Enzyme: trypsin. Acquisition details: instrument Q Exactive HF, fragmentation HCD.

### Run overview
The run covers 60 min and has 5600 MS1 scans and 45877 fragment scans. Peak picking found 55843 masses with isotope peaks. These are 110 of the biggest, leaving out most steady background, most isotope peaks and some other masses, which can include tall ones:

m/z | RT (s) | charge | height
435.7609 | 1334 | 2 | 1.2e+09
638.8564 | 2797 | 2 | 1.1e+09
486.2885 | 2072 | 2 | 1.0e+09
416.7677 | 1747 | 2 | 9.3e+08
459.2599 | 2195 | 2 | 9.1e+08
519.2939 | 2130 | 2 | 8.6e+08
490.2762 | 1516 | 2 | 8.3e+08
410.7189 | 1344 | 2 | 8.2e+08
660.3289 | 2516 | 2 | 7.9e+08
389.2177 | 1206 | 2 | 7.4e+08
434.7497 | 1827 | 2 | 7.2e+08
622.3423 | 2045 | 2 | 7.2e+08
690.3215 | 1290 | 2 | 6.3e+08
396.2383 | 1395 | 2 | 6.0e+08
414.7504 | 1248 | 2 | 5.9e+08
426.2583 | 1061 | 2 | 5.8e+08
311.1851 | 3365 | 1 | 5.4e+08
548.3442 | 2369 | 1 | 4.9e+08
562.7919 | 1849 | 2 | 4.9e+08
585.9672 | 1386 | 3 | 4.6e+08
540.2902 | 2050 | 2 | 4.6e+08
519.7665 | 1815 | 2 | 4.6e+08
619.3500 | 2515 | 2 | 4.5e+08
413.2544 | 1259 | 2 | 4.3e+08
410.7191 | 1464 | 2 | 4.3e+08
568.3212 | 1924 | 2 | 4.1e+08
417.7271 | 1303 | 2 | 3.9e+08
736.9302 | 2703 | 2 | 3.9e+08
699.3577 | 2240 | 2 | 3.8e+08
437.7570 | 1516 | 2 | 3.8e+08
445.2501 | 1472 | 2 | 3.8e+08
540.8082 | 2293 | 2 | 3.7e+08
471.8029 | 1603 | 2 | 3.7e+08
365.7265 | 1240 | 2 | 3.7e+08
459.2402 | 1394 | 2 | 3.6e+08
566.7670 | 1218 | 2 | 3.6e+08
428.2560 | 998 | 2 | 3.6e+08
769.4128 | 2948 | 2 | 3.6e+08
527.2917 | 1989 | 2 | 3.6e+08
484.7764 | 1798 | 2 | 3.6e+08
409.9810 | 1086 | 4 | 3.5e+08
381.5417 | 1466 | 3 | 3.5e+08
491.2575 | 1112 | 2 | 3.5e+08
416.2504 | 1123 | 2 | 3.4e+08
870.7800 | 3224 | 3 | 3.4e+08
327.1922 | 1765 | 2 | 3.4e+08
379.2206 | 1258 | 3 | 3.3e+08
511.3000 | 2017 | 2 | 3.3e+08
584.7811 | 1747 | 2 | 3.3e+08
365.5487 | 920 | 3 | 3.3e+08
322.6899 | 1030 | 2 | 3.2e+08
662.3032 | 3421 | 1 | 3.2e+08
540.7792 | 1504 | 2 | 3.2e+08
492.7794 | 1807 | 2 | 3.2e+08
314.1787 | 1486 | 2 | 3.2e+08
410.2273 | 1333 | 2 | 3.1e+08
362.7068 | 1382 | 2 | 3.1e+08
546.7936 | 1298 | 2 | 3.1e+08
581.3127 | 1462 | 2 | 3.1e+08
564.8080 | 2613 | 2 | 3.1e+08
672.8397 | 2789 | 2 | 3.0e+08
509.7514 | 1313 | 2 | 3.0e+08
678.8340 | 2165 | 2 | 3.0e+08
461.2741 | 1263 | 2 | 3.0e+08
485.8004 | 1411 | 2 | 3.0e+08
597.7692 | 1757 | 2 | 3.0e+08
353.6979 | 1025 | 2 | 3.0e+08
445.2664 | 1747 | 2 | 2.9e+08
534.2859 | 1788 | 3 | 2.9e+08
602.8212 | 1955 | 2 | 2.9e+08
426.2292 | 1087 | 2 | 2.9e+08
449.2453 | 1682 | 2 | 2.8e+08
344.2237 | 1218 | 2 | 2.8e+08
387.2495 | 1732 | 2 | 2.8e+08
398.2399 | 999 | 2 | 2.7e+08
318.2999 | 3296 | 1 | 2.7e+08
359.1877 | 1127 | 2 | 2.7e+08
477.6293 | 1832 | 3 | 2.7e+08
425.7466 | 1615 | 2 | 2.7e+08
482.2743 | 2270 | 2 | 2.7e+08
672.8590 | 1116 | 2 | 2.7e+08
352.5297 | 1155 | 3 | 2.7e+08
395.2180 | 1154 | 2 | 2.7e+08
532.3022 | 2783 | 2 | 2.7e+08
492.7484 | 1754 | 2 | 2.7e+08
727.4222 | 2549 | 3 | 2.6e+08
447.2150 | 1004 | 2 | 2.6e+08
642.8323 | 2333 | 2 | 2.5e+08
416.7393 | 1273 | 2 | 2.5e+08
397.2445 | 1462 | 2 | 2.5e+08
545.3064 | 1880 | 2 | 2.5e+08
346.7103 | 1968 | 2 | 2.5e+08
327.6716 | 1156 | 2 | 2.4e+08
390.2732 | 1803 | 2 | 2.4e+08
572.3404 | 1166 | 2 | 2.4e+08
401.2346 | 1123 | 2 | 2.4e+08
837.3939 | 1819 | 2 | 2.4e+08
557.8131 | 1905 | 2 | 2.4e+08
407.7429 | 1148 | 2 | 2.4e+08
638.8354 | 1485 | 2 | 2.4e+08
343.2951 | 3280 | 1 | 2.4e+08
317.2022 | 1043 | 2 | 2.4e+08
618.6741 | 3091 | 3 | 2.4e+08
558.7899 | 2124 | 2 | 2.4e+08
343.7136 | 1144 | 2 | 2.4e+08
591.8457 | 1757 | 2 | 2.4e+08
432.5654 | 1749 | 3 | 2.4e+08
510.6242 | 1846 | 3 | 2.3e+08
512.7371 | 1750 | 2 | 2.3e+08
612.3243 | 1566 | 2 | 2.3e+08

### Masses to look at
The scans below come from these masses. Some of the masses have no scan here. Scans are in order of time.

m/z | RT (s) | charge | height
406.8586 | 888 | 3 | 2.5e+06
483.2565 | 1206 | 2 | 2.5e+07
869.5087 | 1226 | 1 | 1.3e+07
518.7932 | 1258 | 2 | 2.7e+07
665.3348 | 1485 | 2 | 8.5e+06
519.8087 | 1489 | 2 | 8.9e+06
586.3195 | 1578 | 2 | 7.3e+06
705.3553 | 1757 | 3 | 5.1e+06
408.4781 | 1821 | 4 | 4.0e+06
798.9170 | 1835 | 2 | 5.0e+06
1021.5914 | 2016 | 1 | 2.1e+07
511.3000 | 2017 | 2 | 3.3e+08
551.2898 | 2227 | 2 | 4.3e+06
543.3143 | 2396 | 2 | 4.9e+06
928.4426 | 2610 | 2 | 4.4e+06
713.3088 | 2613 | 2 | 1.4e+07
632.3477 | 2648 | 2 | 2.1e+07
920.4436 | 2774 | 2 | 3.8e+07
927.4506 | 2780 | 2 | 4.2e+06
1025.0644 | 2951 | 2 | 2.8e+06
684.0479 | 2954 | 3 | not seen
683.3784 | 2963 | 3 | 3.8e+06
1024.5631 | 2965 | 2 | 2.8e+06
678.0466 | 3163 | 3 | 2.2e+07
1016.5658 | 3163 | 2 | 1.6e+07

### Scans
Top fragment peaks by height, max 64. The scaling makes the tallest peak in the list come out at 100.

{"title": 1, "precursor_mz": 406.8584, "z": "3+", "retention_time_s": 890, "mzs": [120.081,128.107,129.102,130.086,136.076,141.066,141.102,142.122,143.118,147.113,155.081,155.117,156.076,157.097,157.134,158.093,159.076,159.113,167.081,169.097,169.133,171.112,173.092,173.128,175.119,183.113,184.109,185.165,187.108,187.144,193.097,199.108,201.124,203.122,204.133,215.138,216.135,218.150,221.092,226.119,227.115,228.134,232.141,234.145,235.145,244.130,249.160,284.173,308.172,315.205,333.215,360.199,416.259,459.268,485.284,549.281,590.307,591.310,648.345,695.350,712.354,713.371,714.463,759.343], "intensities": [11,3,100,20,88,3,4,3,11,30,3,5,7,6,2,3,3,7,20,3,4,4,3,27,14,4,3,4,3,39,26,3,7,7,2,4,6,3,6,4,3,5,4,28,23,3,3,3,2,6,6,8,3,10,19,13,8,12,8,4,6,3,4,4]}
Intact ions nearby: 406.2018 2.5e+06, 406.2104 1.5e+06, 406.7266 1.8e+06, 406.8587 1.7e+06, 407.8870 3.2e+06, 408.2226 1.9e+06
Peak labels: nothing assigned
Assignment: not identified

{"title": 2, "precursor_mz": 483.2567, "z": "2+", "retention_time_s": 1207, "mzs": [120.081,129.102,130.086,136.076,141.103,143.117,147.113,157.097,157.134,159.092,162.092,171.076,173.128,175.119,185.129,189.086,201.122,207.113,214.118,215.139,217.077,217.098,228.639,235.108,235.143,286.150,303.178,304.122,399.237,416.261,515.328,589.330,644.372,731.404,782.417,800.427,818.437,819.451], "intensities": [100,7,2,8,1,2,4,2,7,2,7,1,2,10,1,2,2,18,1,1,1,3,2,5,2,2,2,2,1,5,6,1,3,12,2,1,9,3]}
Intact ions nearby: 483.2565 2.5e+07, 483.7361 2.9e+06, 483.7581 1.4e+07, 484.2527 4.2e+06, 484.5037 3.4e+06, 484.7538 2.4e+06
Peak labels: 175.119 is y(1); 303.178 is y(2); 416.261 is y(3); 515.328 is y(4); 644.372 is y(5); 731.404 is y(6); 818.437 is y(7); 235.108 is b(2); 286.150 is y(2)-NH3; 399.237 is y(3)-NH3; 800.427 is y(7)-H2O; 217.098 is b(2)-H2O; 207.113 is a(2); 120.081 is imm F
Assignment: FSSEVLQR (prob. 0.99)

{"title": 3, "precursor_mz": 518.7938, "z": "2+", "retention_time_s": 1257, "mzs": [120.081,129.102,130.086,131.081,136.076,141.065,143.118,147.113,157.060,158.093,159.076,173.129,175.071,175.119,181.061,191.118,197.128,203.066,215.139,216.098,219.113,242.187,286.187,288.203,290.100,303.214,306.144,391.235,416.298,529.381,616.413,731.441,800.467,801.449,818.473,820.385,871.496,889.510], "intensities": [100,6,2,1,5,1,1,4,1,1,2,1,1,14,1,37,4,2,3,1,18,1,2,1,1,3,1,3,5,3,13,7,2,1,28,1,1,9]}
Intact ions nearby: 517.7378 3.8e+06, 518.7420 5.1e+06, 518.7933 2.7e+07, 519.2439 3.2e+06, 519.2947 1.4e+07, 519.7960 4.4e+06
Peak labels: 175.119 is y(1); 303.214 is y(2); 416.298 is y(3); 529.381 is y(4); 616.413 is y(5); 731.441 is y(6); 818.473 is y(7); 889.510 is y(8); 219.113 is b(2); 306.144 is b(3); 158.093 is y(1)-NH3; 286.187 is y(2)-NH3; 800.467 is y(7)-H2O; 801.449 is y(7)-NH3; 871.496 is y(8)-H2O; 191.118 is a(2); 131.081 is internal AS-CO; 141.065 is internal AS-H2O; 159.076 is internal AS; 175.071 is internal SD-CO; 203.066 is internal SD; 242.187 is internal IK; 290.100 is internal SDS; 120.081 is imm F
Assignment: FASDSIIKR (prob. 0.99)

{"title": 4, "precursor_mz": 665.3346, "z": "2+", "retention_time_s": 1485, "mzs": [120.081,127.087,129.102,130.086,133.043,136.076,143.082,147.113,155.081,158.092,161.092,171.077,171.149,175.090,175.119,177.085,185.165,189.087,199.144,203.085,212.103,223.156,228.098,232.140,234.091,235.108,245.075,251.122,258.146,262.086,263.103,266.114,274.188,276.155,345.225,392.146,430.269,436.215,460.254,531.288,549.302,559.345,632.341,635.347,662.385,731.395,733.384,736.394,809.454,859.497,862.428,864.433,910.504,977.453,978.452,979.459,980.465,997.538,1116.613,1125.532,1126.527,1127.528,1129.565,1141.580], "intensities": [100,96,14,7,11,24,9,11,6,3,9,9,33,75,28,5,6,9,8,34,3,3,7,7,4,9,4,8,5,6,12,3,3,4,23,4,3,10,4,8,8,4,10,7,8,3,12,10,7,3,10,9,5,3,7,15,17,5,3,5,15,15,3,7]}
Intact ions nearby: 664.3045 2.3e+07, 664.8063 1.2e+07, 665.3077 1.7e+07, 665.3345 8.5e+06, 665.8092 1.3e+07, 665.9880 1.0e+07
Peak labels: 175.119 is y(1); 436.215 is y(4); 549.302 is y(5); 662.385 is y(6); 809.454 is y(7); 910.504 is y(8); 997.538 is y(9); 1141.580 is y(11); 189.087 is b(2); 158.092 is y(1)-NH3; 531.288 is y(5)-H2O; 171.077 is b(2)-H2O; 228.098 is b(3)-H2O; 161.092 is a(2); 120.081 is imm F
Assignment: STGSSTFLISSSR (prob. 0.99)
Further peaks fit a co-eluting peptide: AMFDETTADAVR (2+), giving 203.085 is b(2); 274.188 is y(2); 345.225 is y(3); 460.254 is y(4); 632.341 is y(6); 733.384 is y(7); 862.428 is y(8); 977.453 is y(9)

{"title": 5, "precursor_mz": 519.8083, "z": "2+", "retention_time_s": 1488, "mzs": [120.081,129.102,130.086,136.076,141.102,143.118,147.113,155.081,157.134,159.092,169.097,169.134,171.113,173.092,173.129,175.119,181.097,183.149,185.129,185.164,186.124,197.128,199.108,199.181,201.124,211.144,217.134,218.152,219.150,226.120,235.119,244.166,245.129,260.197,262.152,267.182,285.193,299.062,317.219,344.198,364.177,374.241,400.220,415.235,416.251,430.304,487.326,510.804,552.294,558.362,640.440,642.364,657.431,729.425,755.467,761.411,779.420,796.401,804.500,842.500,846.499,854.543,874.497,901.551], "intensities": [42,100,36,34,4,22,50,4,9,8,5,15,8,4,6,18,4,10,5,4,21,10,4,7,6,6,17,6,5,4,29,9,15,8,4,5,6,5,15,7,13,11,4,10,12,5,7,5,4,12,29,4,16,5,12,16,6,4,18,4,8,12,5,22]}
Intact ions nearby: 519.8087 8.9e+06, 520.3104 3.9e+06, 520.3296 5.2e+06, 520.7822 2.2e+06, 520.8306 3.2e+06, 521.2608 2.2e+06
Peak labels: 147.113 is y(1); 260.197 is y(2); 317.219 is y(3); 374.241 is y(4); 487.326 is y(5); 244.166 is y(5)++; 558.362 is y(6); 657.431 is y(7); 804.500 is y(8); 901.551 is y(9); 235.119 is b(2); 552.294 is b(5); 779.420 is b(8); 129.102 is y(1)-H2O; 130.086 is y(1)-NH3; 364.177 is b(3)-H2O; 761.411 is b(8)-H2O; 874.497 is b(9)-H2O; 510.804 is precursor-H2O++; 344.198 is internal PFV; 415.235 is internal PFVA; 120.081 is imm F
Assignment: HPFVAIGGIK (prob. 0.99)
Further peaks fit a co-eluting peptide: GKVDPLIGLK (2+), giving 186.124 is b(2); 285.193 is b(3); 400.220 is b(4); 430.304 is y(4); 640.440 is y(6); 755.467 is y(7)

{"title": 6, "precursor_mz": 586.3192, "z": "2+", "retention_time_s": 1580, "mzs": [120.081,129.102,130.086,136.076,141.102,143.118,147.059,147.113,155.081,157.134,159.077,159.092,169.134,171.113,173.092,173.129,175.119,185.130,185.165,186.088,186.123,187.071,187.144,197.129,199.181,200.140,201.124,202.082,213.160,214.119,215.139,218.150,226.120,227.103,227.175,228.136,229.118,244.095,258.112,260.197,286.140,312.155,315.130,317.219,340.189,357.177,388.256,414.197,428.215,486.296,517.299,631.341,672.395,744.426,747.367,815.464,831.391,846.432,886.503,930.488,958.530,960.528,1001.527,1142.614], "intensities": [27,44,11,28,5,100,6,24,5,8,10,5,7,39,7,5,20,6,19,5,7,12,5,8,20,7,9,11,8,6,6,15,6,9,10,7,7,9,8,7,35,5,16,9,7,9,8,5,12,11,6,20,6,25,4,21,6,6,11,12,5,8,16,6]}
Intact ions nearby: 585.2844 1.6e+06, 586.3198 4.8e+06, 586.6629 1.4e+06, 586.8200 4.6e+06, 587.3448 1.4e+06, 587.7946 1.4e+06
Peak labels: 147.113 is y(1); 218.150 is y(2); 317.219 is y(3); 388.256 is y(4); 517.299 is y(5); 631.341 is y(6); 744.426 is y(7); 815.464 is y(8); 886.503 is y(9); 1001.527 is y(10); 171.113 is b(2); 286.140 is b(3); 357.177 is b(4); 428.215 is b(5); 129.102 is y(1)-H2O; 130.086 is y(1)-NH3; 200.140 is y(2)-H2O; 201.124 is y(2)-NH3; 143.118 is a(2); 157.134 is internal AL-CO; 159.077 is internal DA-CO; 185.130 is internal AL; 187.071 is internal DA; 228.136 is internal LN; 229.118 is internal LD; 244.095 is internal NE; 315.130 is internal NEA; 414.197 is internal NEAV
Assignment: GLDAALNEAVAK (prob. 0.99)

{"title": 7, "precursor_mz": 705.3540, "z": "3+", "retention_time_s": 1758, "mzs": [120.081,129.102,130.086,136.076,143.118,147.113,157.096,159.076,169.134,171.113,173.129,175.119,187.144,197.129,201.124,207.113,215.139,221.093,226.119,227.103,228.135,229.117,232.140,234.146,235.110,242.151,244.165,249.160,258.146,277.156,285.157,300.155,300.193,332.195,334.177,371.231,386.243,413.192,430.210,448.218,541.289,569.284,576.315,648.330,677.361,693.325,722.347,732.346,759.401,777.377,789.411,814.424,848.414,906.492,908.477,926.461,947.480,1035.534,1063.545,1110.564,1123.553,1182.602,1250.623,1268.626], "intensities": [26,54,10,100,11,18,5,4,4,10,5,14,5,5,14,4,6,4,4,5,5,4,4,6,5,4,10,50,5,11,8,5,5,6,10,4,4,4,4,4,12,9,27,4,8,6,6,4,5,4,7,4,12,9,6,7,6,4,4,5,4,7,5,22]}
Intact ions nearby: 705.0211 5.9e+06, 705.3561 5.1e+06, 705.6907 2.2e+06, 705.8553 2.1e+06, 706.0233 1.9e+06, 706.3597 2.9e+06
Peak labels: 147.113 is y(1); 332.195 is y(3); 576.315 is y(5); 677.361 is y(6); 814.424 is y(7); 1268.626 is y(11); 277.156 is b(2); 334.177 is b(3); 129.102 is y(1)-H2O; 130.086 is y(1)-NH3; 258.146 is y(2)-NH3; 1250.623 is y(11)-H2O; 249.160 is a(2); 157.096 is internal GV; 201.124 is internal EV-CO; 221.093 is internal YG; 227.103 is internal PE; 228.135 is internal VQ; 229.117 is internal EV; 285.157 is internal GVQ; 413.192 is internal QFH; 430.210 is internal PFGQ; 448.218 is internal YGVQ; 693.325 is internal PEVEHT; 120.081 is imm F; 136.076 is imm Y
Assignment: LYGVQFHPEVEHTPFGQK with an M+1 precursor (prob. 0.90)

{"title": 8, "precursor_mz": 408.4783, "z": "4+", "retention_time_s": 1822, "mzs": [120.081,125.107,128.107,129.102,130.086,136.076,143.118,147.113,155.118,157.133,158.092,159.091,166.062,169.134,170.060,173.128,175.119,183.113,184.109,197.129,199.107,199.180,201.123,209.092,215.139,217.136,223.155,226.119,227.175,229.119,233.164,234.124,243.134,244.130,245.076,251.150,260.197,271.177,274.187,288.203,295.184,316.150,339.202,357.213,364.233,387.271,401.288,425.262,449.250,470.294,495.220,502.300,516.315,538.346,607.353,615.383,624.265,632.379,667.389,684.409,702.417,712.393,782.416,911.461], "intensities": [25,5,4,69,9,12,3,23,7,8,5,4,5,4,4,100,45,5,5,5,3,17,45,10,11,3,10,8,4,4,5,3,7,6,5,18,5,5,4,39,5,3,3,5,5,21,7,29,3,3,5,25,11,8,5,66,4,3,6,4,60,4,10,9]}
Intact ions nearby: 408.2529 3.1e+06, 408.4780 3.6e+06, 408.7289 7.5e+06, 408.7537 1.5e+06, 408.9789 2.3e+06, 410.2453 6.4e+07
Peak labels: 175.119 is y(1); 288.203 is y(2); 425.262 is y(3); 538.346 is y(4); 667.389 is y(5); 782.416 is y(6); 911.461 is y(7); 244.130 is b(2); 357.213 is b(3); 470.294 is b(4); 607.353 is b(5); 158.092 is y(1)-NH3; 271.177 is y(2)-NH3; 226.119 is b(2)-H2O; 339.202 is b(3)-H2O; 364.233 is internal LLH; 495.220 is internal HLED
Assignment: DKLLHLEDELHLR (prob. 0.99)

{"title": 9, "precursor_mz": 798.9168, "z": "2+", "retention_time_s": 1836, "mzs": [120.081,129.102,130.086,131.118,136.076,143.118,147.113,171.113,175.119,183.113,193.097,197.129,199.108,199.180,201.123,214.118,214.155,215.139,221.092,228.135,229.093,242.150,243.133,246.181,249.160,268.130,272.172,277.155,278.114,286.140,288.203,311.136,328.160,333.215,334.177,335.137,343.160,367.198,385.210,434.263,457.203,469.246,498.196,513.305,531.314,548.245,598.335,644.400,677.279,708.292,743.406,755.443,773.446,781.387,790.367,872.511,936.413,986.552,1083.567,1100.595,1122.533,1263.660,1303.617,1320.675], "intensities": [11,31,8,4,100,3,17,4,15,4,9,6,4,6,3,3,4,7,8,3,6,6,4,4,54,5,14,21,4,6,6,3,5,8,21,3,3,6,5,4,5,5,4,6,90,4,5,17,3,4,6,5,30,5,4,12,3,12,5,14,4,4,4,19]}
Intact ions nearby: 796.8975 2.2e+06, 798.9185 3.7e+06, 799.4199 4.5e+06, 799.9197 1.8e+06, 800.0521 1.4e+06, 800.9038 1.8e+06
Peak labels: 147.113 is y(1); 246.181 is y(2); 333.215 is y(3); 434.263 is y(4); 531.314 is y(5); 644.400 is y(6); 773.446 is y(7); 872.511 is y(8); 986.552 is y(9); 1100.595 is y(10); 1263.660 is y(11); 1320.675 is y(12); 277.155 is b(2); 334.177 is b(3); 129.102 is y(1)-H2O; 130.086 is y(1)-NH3; 513.305 is y(5)-H2O; 1083.567 is y(10)-NH3; 936.413 is b(8)-NH3; 249.160 is a(2); 171.113 is internal PT-CO; 193.097 is internal YG-CO; 199.108 is internal PT; 214.118 is internal NV; 215.139 is internal EI-CO; 221.092 is internal YG; 229.093 is internal NN; 243.133 is internal EI; 268.130 is internal PTS-H2O; 278.114 is internal YN; 286.140 is internal PTS; 328.160 is internal NNV; 335.137 is internal GYN; 343.160 is internal NVE; 385.210 is internal PTSV; 457.203 is internal NNVE; 498.196 is internal YGYN; 136.076 is imm Y
Assignment: IYGYNNVEIPTSVK (prob. 0.99)

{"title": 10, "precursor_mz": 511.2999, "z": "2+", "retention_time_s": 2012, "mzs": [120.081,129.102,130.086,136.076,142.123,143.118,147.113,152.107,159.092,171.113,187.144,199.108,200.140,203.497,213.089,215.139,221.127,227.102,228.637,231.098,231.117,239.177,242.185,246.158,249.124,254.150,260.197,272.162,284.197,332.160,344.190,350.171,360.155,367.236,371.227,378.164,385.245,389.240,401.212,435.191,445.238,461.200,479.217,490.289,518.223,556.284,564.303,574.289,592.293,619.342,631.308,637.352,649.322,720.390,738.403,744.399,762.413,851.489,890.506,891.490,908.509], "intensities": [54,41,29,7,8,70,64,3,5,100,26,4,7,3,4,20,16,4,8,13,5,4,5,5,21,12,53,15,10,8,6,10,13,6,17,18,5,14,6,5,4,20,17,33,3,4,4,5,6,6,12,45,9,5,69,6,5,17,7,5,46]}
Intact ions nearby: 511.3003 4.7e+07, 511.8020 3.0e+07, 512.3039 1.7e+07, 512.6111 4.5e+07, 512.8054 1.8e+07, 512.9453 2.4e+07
Peak labels: 147.113 is y(1); 260.197 is y(2); 389.240 is y(3); 490.289 is y(4); 637.352 is y(5); 738.403 is y(6); 851.489 is y(7); 908.509 is y(8); 171.113 is b(2); 284.197 is b(3); 385.245 is b(4); 129.102 is y(1)-H2O; 130.086 is y(1)-NH3; 242.185 is y(2)-H2O; 371.227 is y(3)-H2O; 619.342 is y(5)-H2O; 720.390 is y(6)-H2O; 890.506 is y(8)-H2O; 891.490 is y(8)-NH3; 367.236 is b(4)-H2O; 744.399 is b(7)-H2O; 143.118 is a(2); 187.144 is internal LT-CO; 213.089 is internal TE-H2O; 215.139 is internal LT; 221.127 is internal TF-CO; 231.098 is internal TE; 249.124 is internal TF; 254.150 is internal GLT-H2O; 272.162 is internal GLT; 332.160 is internal TFT-H2O; 350.171 is internal TFT; 360.155 is internal FTE-H2O; 378.164 is internal FTE; 479.217 is internal TFTE; 120.081 is imm F
Assignment: LGLTFTEIK (prob. 0.99)

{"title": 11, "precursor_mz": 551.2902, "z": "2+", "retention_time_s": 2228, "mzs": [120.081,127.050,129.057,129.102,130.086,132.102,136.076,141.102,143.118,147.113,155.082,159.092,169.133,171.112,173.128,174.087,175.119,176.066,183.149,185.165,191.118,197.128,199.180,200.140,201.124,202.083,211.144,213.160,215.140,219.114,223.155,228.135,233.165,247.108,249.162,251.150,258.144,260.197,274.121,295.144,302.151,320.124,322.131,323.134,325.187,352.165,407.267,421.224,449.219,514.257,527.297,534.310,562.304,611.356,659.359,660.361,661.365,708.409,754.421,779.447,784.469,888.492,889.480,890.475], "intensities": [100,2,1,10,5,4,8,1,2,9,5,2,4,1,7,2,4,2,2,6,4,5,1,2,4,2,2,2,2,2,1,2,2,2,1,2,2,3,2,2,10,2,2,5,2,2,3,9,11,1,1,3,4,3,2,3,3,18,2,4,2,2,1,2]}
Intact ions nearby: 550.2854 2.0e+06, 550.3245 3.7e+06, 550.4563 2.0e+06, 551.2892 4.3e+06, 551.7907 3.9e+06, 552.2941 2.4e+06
Peak labels: 147.113 is y(1); 260.197 is y(2); 407.267 is y(3); 611.356 is y(5); 708.409 is y(6); 779.447 is y(7); 320.124 is b(3); 129.102 is y(1)-H2O; 130.086 is y(1)-NH3; 155.082 is internal PG; 191.118 is internal FA-CO; 219.114 is internal FA; 295.144 is internal FF; 302.151 is internal PGF; 352.165 is internal GFF; 449.219 is internal PGFF; 562.304 is internal PGFFI; 120.081 is imm F
Assignment: GDFAPGFFIK with an M+3 precursor (prob. 0.99)

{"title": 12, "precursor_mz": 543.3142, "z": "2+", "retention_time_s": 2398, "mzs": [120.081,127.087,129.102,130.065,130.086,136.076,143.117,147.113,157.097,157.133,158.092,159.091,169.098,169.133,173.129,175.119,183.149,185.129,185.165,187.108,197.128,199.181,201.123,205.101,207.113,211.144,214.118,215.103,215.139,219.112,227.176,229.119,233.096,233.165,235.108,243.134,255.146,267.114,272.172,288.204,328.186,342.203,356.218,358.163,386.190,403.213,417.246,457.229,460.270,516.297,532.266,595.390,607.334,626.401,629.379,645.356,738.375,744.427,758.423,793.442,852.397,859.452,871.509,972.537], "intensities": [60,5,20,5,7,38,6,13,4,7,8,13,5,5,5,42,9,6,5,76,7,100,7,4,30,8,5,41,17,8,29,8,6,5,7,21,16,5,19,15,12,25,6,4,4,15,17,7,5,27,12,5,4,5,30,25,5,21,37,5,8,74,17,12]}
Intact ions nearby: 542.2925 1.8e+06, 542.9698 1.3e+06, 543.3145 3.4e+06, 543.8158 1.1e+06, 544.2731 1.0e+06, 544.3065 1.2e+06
Peak labels: 175.119 is y(1); 288.204 is y(2); 417.246 is y(3); 645.356 is y(5); 744.427 is y(6); 859.452 is y(7); 972.537 is y(8); 227.176 is b(2); 342.203 is b(3); 158.092 is y(1)-NH3; 199.181 is a(2); 328.186 is internal LDV; 358.163 is internal LDE; 457.229 is internal VLDE
Assignment: LLDVLDELR (prob. 0.99)

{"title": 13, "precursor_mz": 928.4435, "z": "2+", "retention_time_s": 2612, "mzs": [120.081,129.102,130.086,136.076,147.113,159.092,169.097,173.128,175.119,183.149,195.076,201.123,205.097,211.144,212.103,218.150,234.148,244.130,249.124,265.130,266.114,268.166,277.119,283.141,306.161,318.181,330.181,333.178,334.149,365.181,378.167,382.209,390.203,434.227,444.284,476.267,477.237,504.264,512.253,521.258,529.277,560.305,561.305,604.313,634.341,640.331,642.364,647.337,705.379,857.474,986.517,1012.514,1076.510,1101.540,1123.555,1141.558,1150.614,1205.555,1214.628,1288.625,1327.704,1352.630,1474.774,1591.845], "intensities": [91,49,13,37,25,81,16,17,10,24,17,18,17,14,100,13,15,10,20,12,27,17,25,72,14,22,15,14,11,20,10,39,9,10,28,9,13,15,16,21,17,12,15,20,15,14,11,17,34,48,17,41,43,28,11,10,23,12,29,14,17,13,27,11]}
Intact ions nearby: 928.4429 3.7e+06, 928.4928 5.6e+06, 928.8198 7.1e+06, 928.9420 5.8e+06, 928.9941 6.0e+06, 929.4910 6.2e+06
Peak labels: 147.113 is y(1); 234.148 is y(2); 444.284 is y(4); 604.313 is y(5); 1076.510 is y(9); 1205.555 is y(10); 1352.630 is y(11); 205.097 is b(2); 318.181 is b(3); 504.264 is b(4); 129.102 is y(1)-H2O; 130.086 is y(1)-NH3; 1012.514 is y(9)-CH4SO; 1141.558 is y(10)-CH4SO; 1288.625 is y(11)-CH4SO; 476.267 is a(4); 120.081 is imm F; 159.092 is imm W
Assignment: FGLWFEPEM[Oxidation]VC[Carbamidomethyl]PISK (prob. 0.99)

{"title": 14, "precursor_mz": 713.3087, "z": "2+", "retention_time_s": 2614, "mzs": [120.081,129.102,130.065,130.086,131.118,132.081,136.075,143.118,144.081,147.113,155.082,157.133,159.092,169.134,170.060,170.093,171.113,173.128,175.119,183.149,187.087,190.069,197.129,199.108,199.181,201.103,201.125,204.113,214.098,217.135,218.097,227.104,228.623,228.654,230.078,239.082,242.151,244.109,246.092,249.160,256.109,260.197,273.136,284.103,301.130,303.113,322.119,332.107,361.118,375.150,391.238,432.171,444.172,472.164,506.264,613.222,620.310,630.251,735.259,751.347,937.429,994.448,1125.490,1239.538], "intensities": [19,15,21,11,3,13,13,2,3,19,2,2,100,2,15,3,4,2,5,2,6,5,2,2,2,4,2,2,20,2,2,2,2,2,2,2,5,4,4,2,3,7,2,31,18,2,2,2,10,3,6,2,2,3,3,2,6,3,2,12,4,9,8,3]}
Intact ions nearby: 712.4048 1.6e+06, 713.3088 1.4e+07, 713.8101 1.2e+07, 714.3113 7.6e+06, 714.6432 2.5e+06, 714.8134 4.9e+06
Peak labels: 147.113 is y(1); 260.197 is y(2); 391.238 is y(3); 506.264 is y(4); 620.310 is y(5); 751.347 is y(6); 937.429 is y(7); 994.448 is y(8); 1125.490 is y(9); 1239.538 is y(10); 301.130 is b(2); 432.171 is b(3); 129.102 is y(1)-H2O; 130.086 is y(1)-NH3; 284.103 is b(2)-NH3; 472.164 is b(4)-NH3; 273.136 is a(2); 218.097 is internal NM-CO; 230.078 is internal ND; 244.109 is internal GW; 246.092 is internal NM; 303.113 is internal NMG; 361.118 is internal MND; 375.150 is internal MGW; 159.092 is imm W
Assignment: WNMGWMNDMLK (prob. 0.99)

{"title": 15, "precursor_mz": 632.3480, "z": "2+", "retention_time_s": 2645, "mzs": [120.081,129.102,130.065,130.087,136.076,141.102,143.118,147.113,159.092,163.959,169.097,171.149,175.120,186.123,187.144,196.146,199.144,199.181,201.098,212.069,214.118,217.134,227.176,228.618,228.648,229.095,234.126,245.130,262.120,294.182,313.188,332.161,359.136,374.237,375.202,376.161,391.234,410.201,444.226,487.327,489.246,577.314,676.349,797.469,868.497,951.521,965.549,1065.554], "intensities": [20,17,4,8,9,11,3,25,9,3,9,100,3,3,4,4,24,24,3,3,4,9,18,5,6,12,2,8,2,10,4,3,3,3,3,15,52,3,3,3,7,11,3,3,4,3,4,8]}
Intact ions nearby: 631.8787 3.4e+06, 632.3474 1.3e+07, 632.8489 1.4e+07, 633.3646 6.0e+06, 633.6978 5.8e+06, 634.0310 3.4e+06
Peak labels: 147.113 is y(1); 294.182 is y(2); 391.234 is y(3); 577.314 is y(4); 1065.554 is y(8); 199.144 is b(2); 313.188 is b(3); 129.102 is y(1)-H2O; 130.087 is y(1)-NH3; 410.201 is b(4)-NH3; 171.149 is a(2); 186.123 is internal VN-CO; 201.098 is internal NN-CO; 214.118 is internal VN; 217.134 is internal PF-CO; 229.095 is internal NN; 234.126 is internal NF-CO; 245.130 is internal PF; 262.120 is internal NF; 375.202 is internal NFL; 376.161 is internal NNF; 489.246 is internal NNFL; 120.081 is imm F; 159.092 is imm W
Assignment: VVNNFLWPFK (prob. 0.99)
Further peaks fit a co-eluting peptide: LLAPAYFILGGK (2+), giving 227.176 is b(2); 374.237 is y(4); 487.327 is y(5); 868.497 is y(8); 965.549 is y(9)

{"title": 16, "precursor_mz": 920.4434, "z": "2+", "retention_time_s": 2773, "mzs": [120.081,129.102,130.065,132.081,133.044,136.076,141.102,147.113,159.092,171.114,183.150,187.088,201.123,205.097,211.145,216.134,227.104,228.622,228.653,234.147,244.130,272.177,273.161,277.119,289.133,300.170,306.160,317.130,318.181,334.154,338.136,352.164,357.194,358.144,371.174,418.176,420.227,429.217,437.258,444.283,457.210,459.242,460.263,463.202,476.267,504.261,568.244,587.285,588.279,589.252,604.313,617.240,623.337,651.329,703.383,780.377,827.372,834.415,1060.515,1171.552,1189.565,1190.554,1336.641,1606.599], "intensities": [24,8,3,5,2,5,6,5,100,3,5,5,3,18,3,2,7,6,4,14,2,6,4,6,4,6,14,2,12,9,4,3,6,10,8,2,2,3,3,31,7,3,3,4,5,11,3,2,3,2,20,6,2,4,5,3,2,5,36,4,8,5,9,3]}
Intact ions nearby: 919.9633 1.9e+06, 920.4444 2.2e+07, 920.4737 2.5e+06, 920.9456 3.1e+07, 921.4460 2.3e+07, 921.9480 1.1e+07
Relative to scan 13, the neutral mass is about 16.00 Da lighter. The peaks in common include scan 13's b(2), b(3), b(4), y(1), y(2), y(4) and y(5). Shifted by that mass: scan 13's y(9) to 1060.515, y(10) to 1189.565, y(11) to 1336.641.
Peak labels: 147.113 is y(1); 234.147 is y(2); 444.283 is y(4); 604.313 is y(5); 703.383 is y(6); 834.415 is y(7); 1060.515 is y(9); 1189.565 is y(10); 1336.641 is y(11); 205.097 is b(2); 318.181 is b(3); 504.261 is b(4); 651.329 is b(5); 780.377 is b(6); 129.102 is y(1)-H2O; 216.134 is y(2)-H2O; 587.285 is y(5)-NH3; 1171.552 is y(10)-H2O; 187.088 is b(2)-H2O; 300.170 is b(3)-H2O; 476.267 is a(4); 623.337 is a(5); 171.114 is internal GL; 183.150 is internal PI-CO; 201.123 is internal IS; 211.145 is internal PI; 227.104 is internal EP; 277.119 is internal FE; 306.160 is internal WF-CO; 334.154 is internal WF; 357.194 is internal GLW; 358.144 is internal PEM; 371.174 is internal C[Carbamidomethyl]PI; 457.210 is internal PEMV; 463.202 is internal WFE; 617.240 is internal PEMVC[Carbamidomethyl]; 120.081 is imm F; 133.044 is imm C(cam); 159.092 is imm W
Assignment: FGLWFEPEMVC[Carbamidomethyl]PISK (prob. 0.99)

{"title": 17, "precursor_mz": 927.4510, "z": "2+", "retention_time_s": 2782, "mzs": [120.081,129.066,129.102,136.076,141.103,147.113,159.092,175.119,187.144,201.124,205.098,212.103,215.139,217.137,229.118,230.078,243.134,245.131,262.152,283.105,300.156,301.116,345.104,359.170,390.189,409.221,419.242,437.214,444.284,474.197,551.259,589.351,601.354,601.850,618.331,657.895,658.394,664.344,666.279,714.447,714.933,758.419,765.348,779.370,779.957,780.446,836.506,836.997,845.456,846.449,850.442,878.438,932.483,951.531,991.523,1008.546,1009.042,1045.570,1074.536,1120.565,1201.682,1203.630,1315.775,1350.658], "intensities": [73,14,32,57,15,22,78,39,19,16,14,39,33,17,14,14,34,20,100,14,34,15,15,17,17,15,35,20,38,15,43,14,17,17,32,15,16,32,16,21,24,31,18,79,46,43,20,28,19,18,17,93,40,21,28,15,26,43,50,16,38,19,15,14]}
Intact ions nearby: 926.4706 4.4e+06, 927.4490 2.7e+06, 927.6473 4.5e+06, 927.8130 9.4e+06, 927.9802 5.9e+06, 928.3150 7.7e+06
Peak labels: 147.113 is y(1); 444.284 is y(4); 618.331 is y(5); 1074.536 is y(9); 1350.658 is y(11); 205.098 is b(2); 129.102 is y(1)-H2O; 120.081 is imm F; 159.092 is imm W
Assignment: FGLWFEPEMVC[Propionamide]PISK (prob. 0.40)

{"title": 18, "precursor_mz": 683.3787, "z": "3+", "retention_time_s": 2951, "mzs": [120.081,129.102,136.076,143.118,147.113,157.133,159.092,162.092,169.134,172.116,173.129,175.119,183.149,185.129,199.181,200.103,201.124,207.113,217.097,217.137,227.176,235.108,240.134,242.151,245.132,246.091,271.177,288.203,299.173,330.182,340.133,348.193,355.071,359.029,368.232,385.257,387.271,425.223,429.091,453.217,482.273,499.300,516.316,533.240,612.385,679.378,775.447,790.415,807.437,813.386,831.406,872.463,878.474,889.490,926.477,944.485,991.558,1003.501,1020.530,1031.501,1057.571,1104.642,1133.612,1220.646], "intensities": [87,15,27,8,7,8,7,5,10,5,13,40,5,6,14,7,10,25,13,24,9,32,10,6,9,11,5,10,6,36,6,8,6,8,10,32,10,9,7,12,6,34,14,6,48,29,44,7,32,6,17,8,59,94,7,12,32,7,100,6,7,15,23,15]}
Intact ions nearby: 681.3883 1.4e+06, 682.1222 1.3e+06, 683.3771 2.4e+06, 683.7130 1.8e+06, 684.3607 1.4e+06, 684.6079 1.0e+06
Peak labels: 175.119 is y(1); 288.203 is y(2); 387.271 is y(3); 516.316 is y(4); 679.378 is y(5); 807.437 is y(6); 878.474 is y(7); 991.558 is y(8); 1104.642 is y(9); 533.240 is b(6); 831.406 is b(9); 944.485 is b(10); 1057.571 is b(11); 271.177 is y(2)-NH3; 790.415 is y(6)-NH3; 240.134 is b(3)-H2O; 813.386 is b(9)-H2O; 926.477 is b(10)-H2O; 242.151 is internal GAI; 299.173 is internal IQG; 136.076 is imm Y
Assignment: GSLM[Oxidation]GAIQGLLLAQYEVLR (prob. 0.99)

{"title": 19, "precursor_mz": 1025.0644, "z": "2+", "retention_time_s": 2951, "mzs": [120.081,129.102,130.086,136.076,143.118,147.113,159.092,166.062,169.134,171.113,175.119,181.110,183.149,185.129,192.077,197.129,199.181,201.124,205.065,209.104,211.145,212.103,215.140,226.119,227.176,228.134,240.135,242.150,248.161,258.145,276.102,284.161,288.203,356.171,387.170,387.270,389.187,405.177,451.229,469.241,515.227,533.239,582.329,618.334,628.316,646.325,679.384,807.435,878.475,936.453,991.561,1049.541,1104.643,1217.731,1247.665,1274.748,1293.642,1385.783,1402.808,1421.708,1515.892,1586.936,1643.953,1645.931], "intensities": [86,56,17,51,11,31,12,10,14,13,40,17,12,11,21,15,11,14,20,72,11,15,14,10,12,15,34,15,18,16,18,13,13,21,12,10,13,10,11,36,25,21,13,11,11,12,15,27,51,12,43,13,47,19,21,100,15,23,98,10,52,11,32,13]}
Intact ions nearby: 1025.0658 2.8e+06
Peak labels: 175.119 is y(1); 288.203 is y(2); 387.270 is y(3); 679.384 is y(5); 807.435 is y(6); 878.475 is y(7); 991.561 is y(8); 1104.643 is y(9); 1217.731 is y(10); 1274.748 is y(11); 1402.808 is y(12); 1515.892 is y(13); 1586.936 is y(14); 1643.953 is y(15); 258.145 is b(3); 405.177 is b(4); 533.239 is b(6); 646.325 is b(7); 1385.783 is y(12)-NH3; 240.135 is b(3)-H2O; 387.170 is b(4)-H2O; 469.241 is b(6)-CH4SO; 515.227 is b(6)-H2O; 582.329 is b(7)-CH4SO; 628.316 is b(7)-H2O; 618.334 is a(7); 143.118 is internal GL-CO; 171.113 is internal GL; 185.129 is internal AI; 199.181 is internal LL-CO; 201.124 is internal SL; 205.065 is internal M[Oxidation]G; 227.176 is internal LL; 242.150 is internal IQ; 276.102 is internal M[Oxidation]GA; 389.187 is internal LM[Oxidation]GA; 136.076 is imm Y
Assignment: GSLM[Oxidation]GAIQGLLLAQYEVLR with an M+1 precursor (prob. 0.99)

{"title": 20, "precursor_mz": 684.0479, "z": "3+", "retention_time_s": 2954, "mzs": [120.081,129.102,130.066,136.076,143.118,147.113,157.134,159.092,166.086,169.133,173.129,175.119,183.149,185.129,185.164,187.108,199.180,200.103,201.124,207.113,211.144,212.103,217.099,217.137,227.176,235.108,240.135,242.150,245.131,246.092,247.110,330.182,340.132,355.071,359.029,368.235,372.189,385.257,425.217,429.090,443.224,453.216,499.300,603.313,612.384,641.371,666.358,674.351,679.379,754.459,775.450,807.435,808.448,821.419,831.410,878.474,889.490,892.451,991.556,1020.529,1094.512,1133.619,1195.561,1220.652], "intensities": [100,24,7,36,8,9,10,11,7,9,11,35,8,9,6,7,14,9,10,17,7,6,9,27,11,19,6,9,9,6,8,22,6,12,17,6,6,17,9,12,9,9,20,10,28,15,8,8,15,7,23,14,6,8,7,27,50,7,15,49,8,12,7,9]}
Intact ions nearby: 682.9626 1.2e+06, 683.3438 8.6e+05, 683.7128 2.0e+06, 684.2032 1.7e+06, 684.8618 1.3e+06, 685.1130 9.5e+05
Peak labels: 175.119 is y(1); 679.379 is y(5); 807.435 is y(6); 878.474 is y(7); 991.556 is y(8); 831.410 is b(9); 240.135 is b(3)-H2O; 136.076 is imm Y
Assignment: GSLM[Oxidation]GAIQGLLLAQYEVLR with an M+2 precursor (prob. 0.90)

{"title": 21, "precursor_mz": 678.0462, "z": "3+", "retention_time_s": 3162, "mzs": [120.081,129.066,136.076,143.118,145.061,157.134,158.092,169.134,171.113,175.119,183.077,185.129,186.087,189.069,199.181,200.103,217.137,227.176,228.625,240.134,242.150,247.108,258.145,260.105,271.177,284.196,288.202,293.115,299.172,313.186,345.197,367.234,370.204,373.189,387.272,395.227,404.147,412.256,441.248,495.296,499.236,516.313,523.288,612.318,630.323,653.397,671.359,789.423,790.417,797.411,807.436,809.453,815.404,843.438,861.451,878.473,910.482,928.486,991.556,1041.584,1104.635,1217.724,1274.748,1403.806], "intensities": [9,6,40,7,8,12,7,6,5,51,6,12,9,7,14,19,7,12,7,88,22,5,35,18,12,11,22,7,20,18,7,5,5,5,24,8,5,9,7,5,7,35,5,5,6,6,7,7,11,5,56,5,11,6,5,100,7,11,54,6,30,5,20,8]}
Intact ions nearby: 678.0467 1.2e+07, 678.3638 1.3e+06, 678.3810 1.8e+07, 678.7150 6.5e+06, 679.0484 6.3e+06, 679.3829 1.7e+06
Compared with scan 18, the neutral mass is about 16.00 Da lighter. Recurring here: that scan's y(1), y(2), y(3), y(4), y(6), y(7), y(8) and y(9). Shifted by that mass: scan 18's b(9) to 815.404, b(10) to 928.486, b(11) to 1041.584.
Peak labels: 175.119 is y(1); 288.202 is y(2); 387.272 is y(3); 516.313 is y(4); 807.436 is y(6); 878.473 is y(7); 991.556 is y(8); 1104.635 is y(9); 1217.724 is y(10); 1274.748 is y(11); 145.061 is b(2); 258.145 is b(3); 630.323 is b(7); 815.404 is b(9); 928.486 is b(10); 1041.584 is b(11); 158.092 is y(1)-NH3; 271.177 is y(2)-NH3; 789.423 is y(6)-H2O; 790.417 is y(6)-NH3; 861.451 is y(7)-NH3; 240.134 is b(3)-H2O; 499.236 is b(6)-H2O; 612.318 is b(7)-H2O; 910.482 is b(10)-H2O; 129.066 is internal GA; 143.118 is internal GL-CO; 157.134 is internal AI-CO; 171.113 is internal GL; 185.129 is internal AI; 186.087 is internal QG; 189.069 is internal MG; 199.181 is internal LL-CO; 200.103 is internal AQ; 227.176 is internal LL; 242.150 is internal IQ; 260.105 is internal MGA; 284.196 is internal GLL; 293.115 is internal YE; 299.172 is internal IQG; 313.186 is internal AIQ; 373.189 is internal LMGA; 412.256 is internal IQGL; 136.076 is imm Y
Assignment: GSLMGAIQGLLLAQYEVLR (prob. 0.99)

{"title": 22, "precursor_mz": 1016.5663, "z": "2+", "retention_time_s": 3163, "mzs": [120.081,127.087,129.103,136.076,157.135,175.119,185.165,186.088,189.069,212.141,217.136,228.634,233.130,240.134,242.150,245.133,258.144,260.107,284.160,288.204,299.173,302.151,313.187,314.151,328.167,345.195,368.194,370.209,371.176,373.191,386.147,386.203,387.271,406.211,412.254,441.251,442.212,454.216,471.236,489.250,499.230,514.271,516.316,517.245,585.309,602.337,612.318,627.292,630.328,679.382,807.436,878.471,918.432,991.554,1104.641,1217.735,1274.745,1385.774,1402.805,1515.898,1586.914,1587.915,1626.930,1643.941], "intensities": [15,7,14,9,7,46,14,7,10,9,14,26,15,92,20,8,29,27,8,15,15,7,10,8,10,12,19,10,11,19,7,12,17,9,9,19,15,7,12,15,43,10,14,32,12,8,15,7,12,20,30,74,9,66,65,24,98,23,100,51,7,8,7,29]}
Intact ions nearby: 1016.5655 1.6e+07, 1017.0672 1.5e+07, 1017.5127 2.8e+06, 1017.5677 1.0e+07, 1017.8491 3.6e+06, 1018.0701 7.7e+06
Same neutral mass as scan 21, at another charge and at about the same time. Recurring here: scan 21's y(3), y(4), y(6), y(7), y(8), y(9), y(10) and y(11).
Peak labels: 175.119 is y(1); 288.204 is y(2); 387.271 is y(3); 516.316 is y(4); 679.382 is y(5); 807.436 is y(6); 878.471 is y(7); 991.554 is y(8); 1104.641 is y(9); 1217.735 is y(10); 1274.745 is y(11); 1402.805 is y(12); 1515.898 is y(13); 1586.914 is y(14); 1643.941 is y(15); 258.144 is b(3); 517.245 is b(6); 630.328 is b(7); 1385.774 is y(12)-NH3; 1626.930 is y(15)-NH3; 240.134 is b(3)-H2O; 371.176 is b(4)-H2O; 499.230 is b(6)-H2O; 612.318 is b(7)-H2O; 489.250 is a(6); 602.337 is a(7); 186.088 is internal QG; 189.069 is internal MG; 217.136 is internal LM-CO; 242.150 is internal IQ; 245.133 is internal LM; 260.107 is internal MGA; 299.173 is internal IQG; 302.151 is internal LMG; 313.187 is internal AIQ; 370.209 is internal GAIQ; 373.191 is internal LMGA; 412.254 is internal IQGL; 136.076 is imm Y; 1587.915 is y(14) iso1
Assignment: GSLMGAIQGLLLAQYEVLR (prob. 0.99)

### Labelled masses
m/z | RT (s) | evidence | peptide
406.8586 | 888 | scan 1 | unknown
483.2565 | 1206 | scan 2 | FSSEVLQR
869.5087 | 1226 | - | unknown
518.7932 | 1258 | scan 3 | FASDSIIKR
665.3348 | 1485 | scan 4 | STGSSTFLISSSR
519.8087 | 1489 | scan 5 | HPFVAIGGIK
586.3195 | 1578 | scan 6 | GLDAALNEAVAK
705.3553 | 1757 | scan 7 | LYGVQFHPEVEHTPFGQK with an M+1 precursor
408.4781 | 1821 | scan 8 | DKLLHLEDELHLR
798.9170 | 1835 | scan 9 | IYGYNNVEIPTSVK
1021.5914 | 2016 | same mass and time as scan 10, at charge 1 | LGLTFTEIK
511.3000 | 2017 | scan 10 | LGLTFTEIK
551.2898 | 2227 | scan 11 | GDFAPGFFIK with an M+3 precursor
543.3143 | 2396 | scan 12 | LLDVLDELR
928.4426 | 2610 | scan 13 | FGLWFEPEM[Oxidation]VC[Carbamidomethyl]PISK
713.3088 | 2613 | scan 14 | WNMGWMNDMLK
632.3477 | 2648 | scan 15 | VVNNFLWPFK
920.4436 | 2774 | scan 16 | FGLWFEPEMVC[Carbamidomethyl]PISK
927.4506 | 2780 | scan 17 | FGLWFEPEMVC[Propionamide]PISK (only a guess)
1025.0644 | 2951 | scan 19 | GSLM[Oxidation]GAIQGLLLAQYEVLR with an M+1 precursor
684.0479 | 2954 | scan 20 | GSLM[Oxidation]GAIQGLLLAQYEVLR with an M+2 precursor
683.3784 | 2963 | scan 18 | GSLM[Oxidation]GAIQGLLLAQYEVLR
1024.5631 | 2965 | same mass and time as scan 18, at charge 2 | GSLM[Oxidation]GAIQGLLLAQYEVLR
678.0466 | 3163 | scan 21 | GSLMGAIQGLLLAQYEVLR
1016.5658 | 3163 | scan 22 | GSLMGAIQGLLLAQYEVLR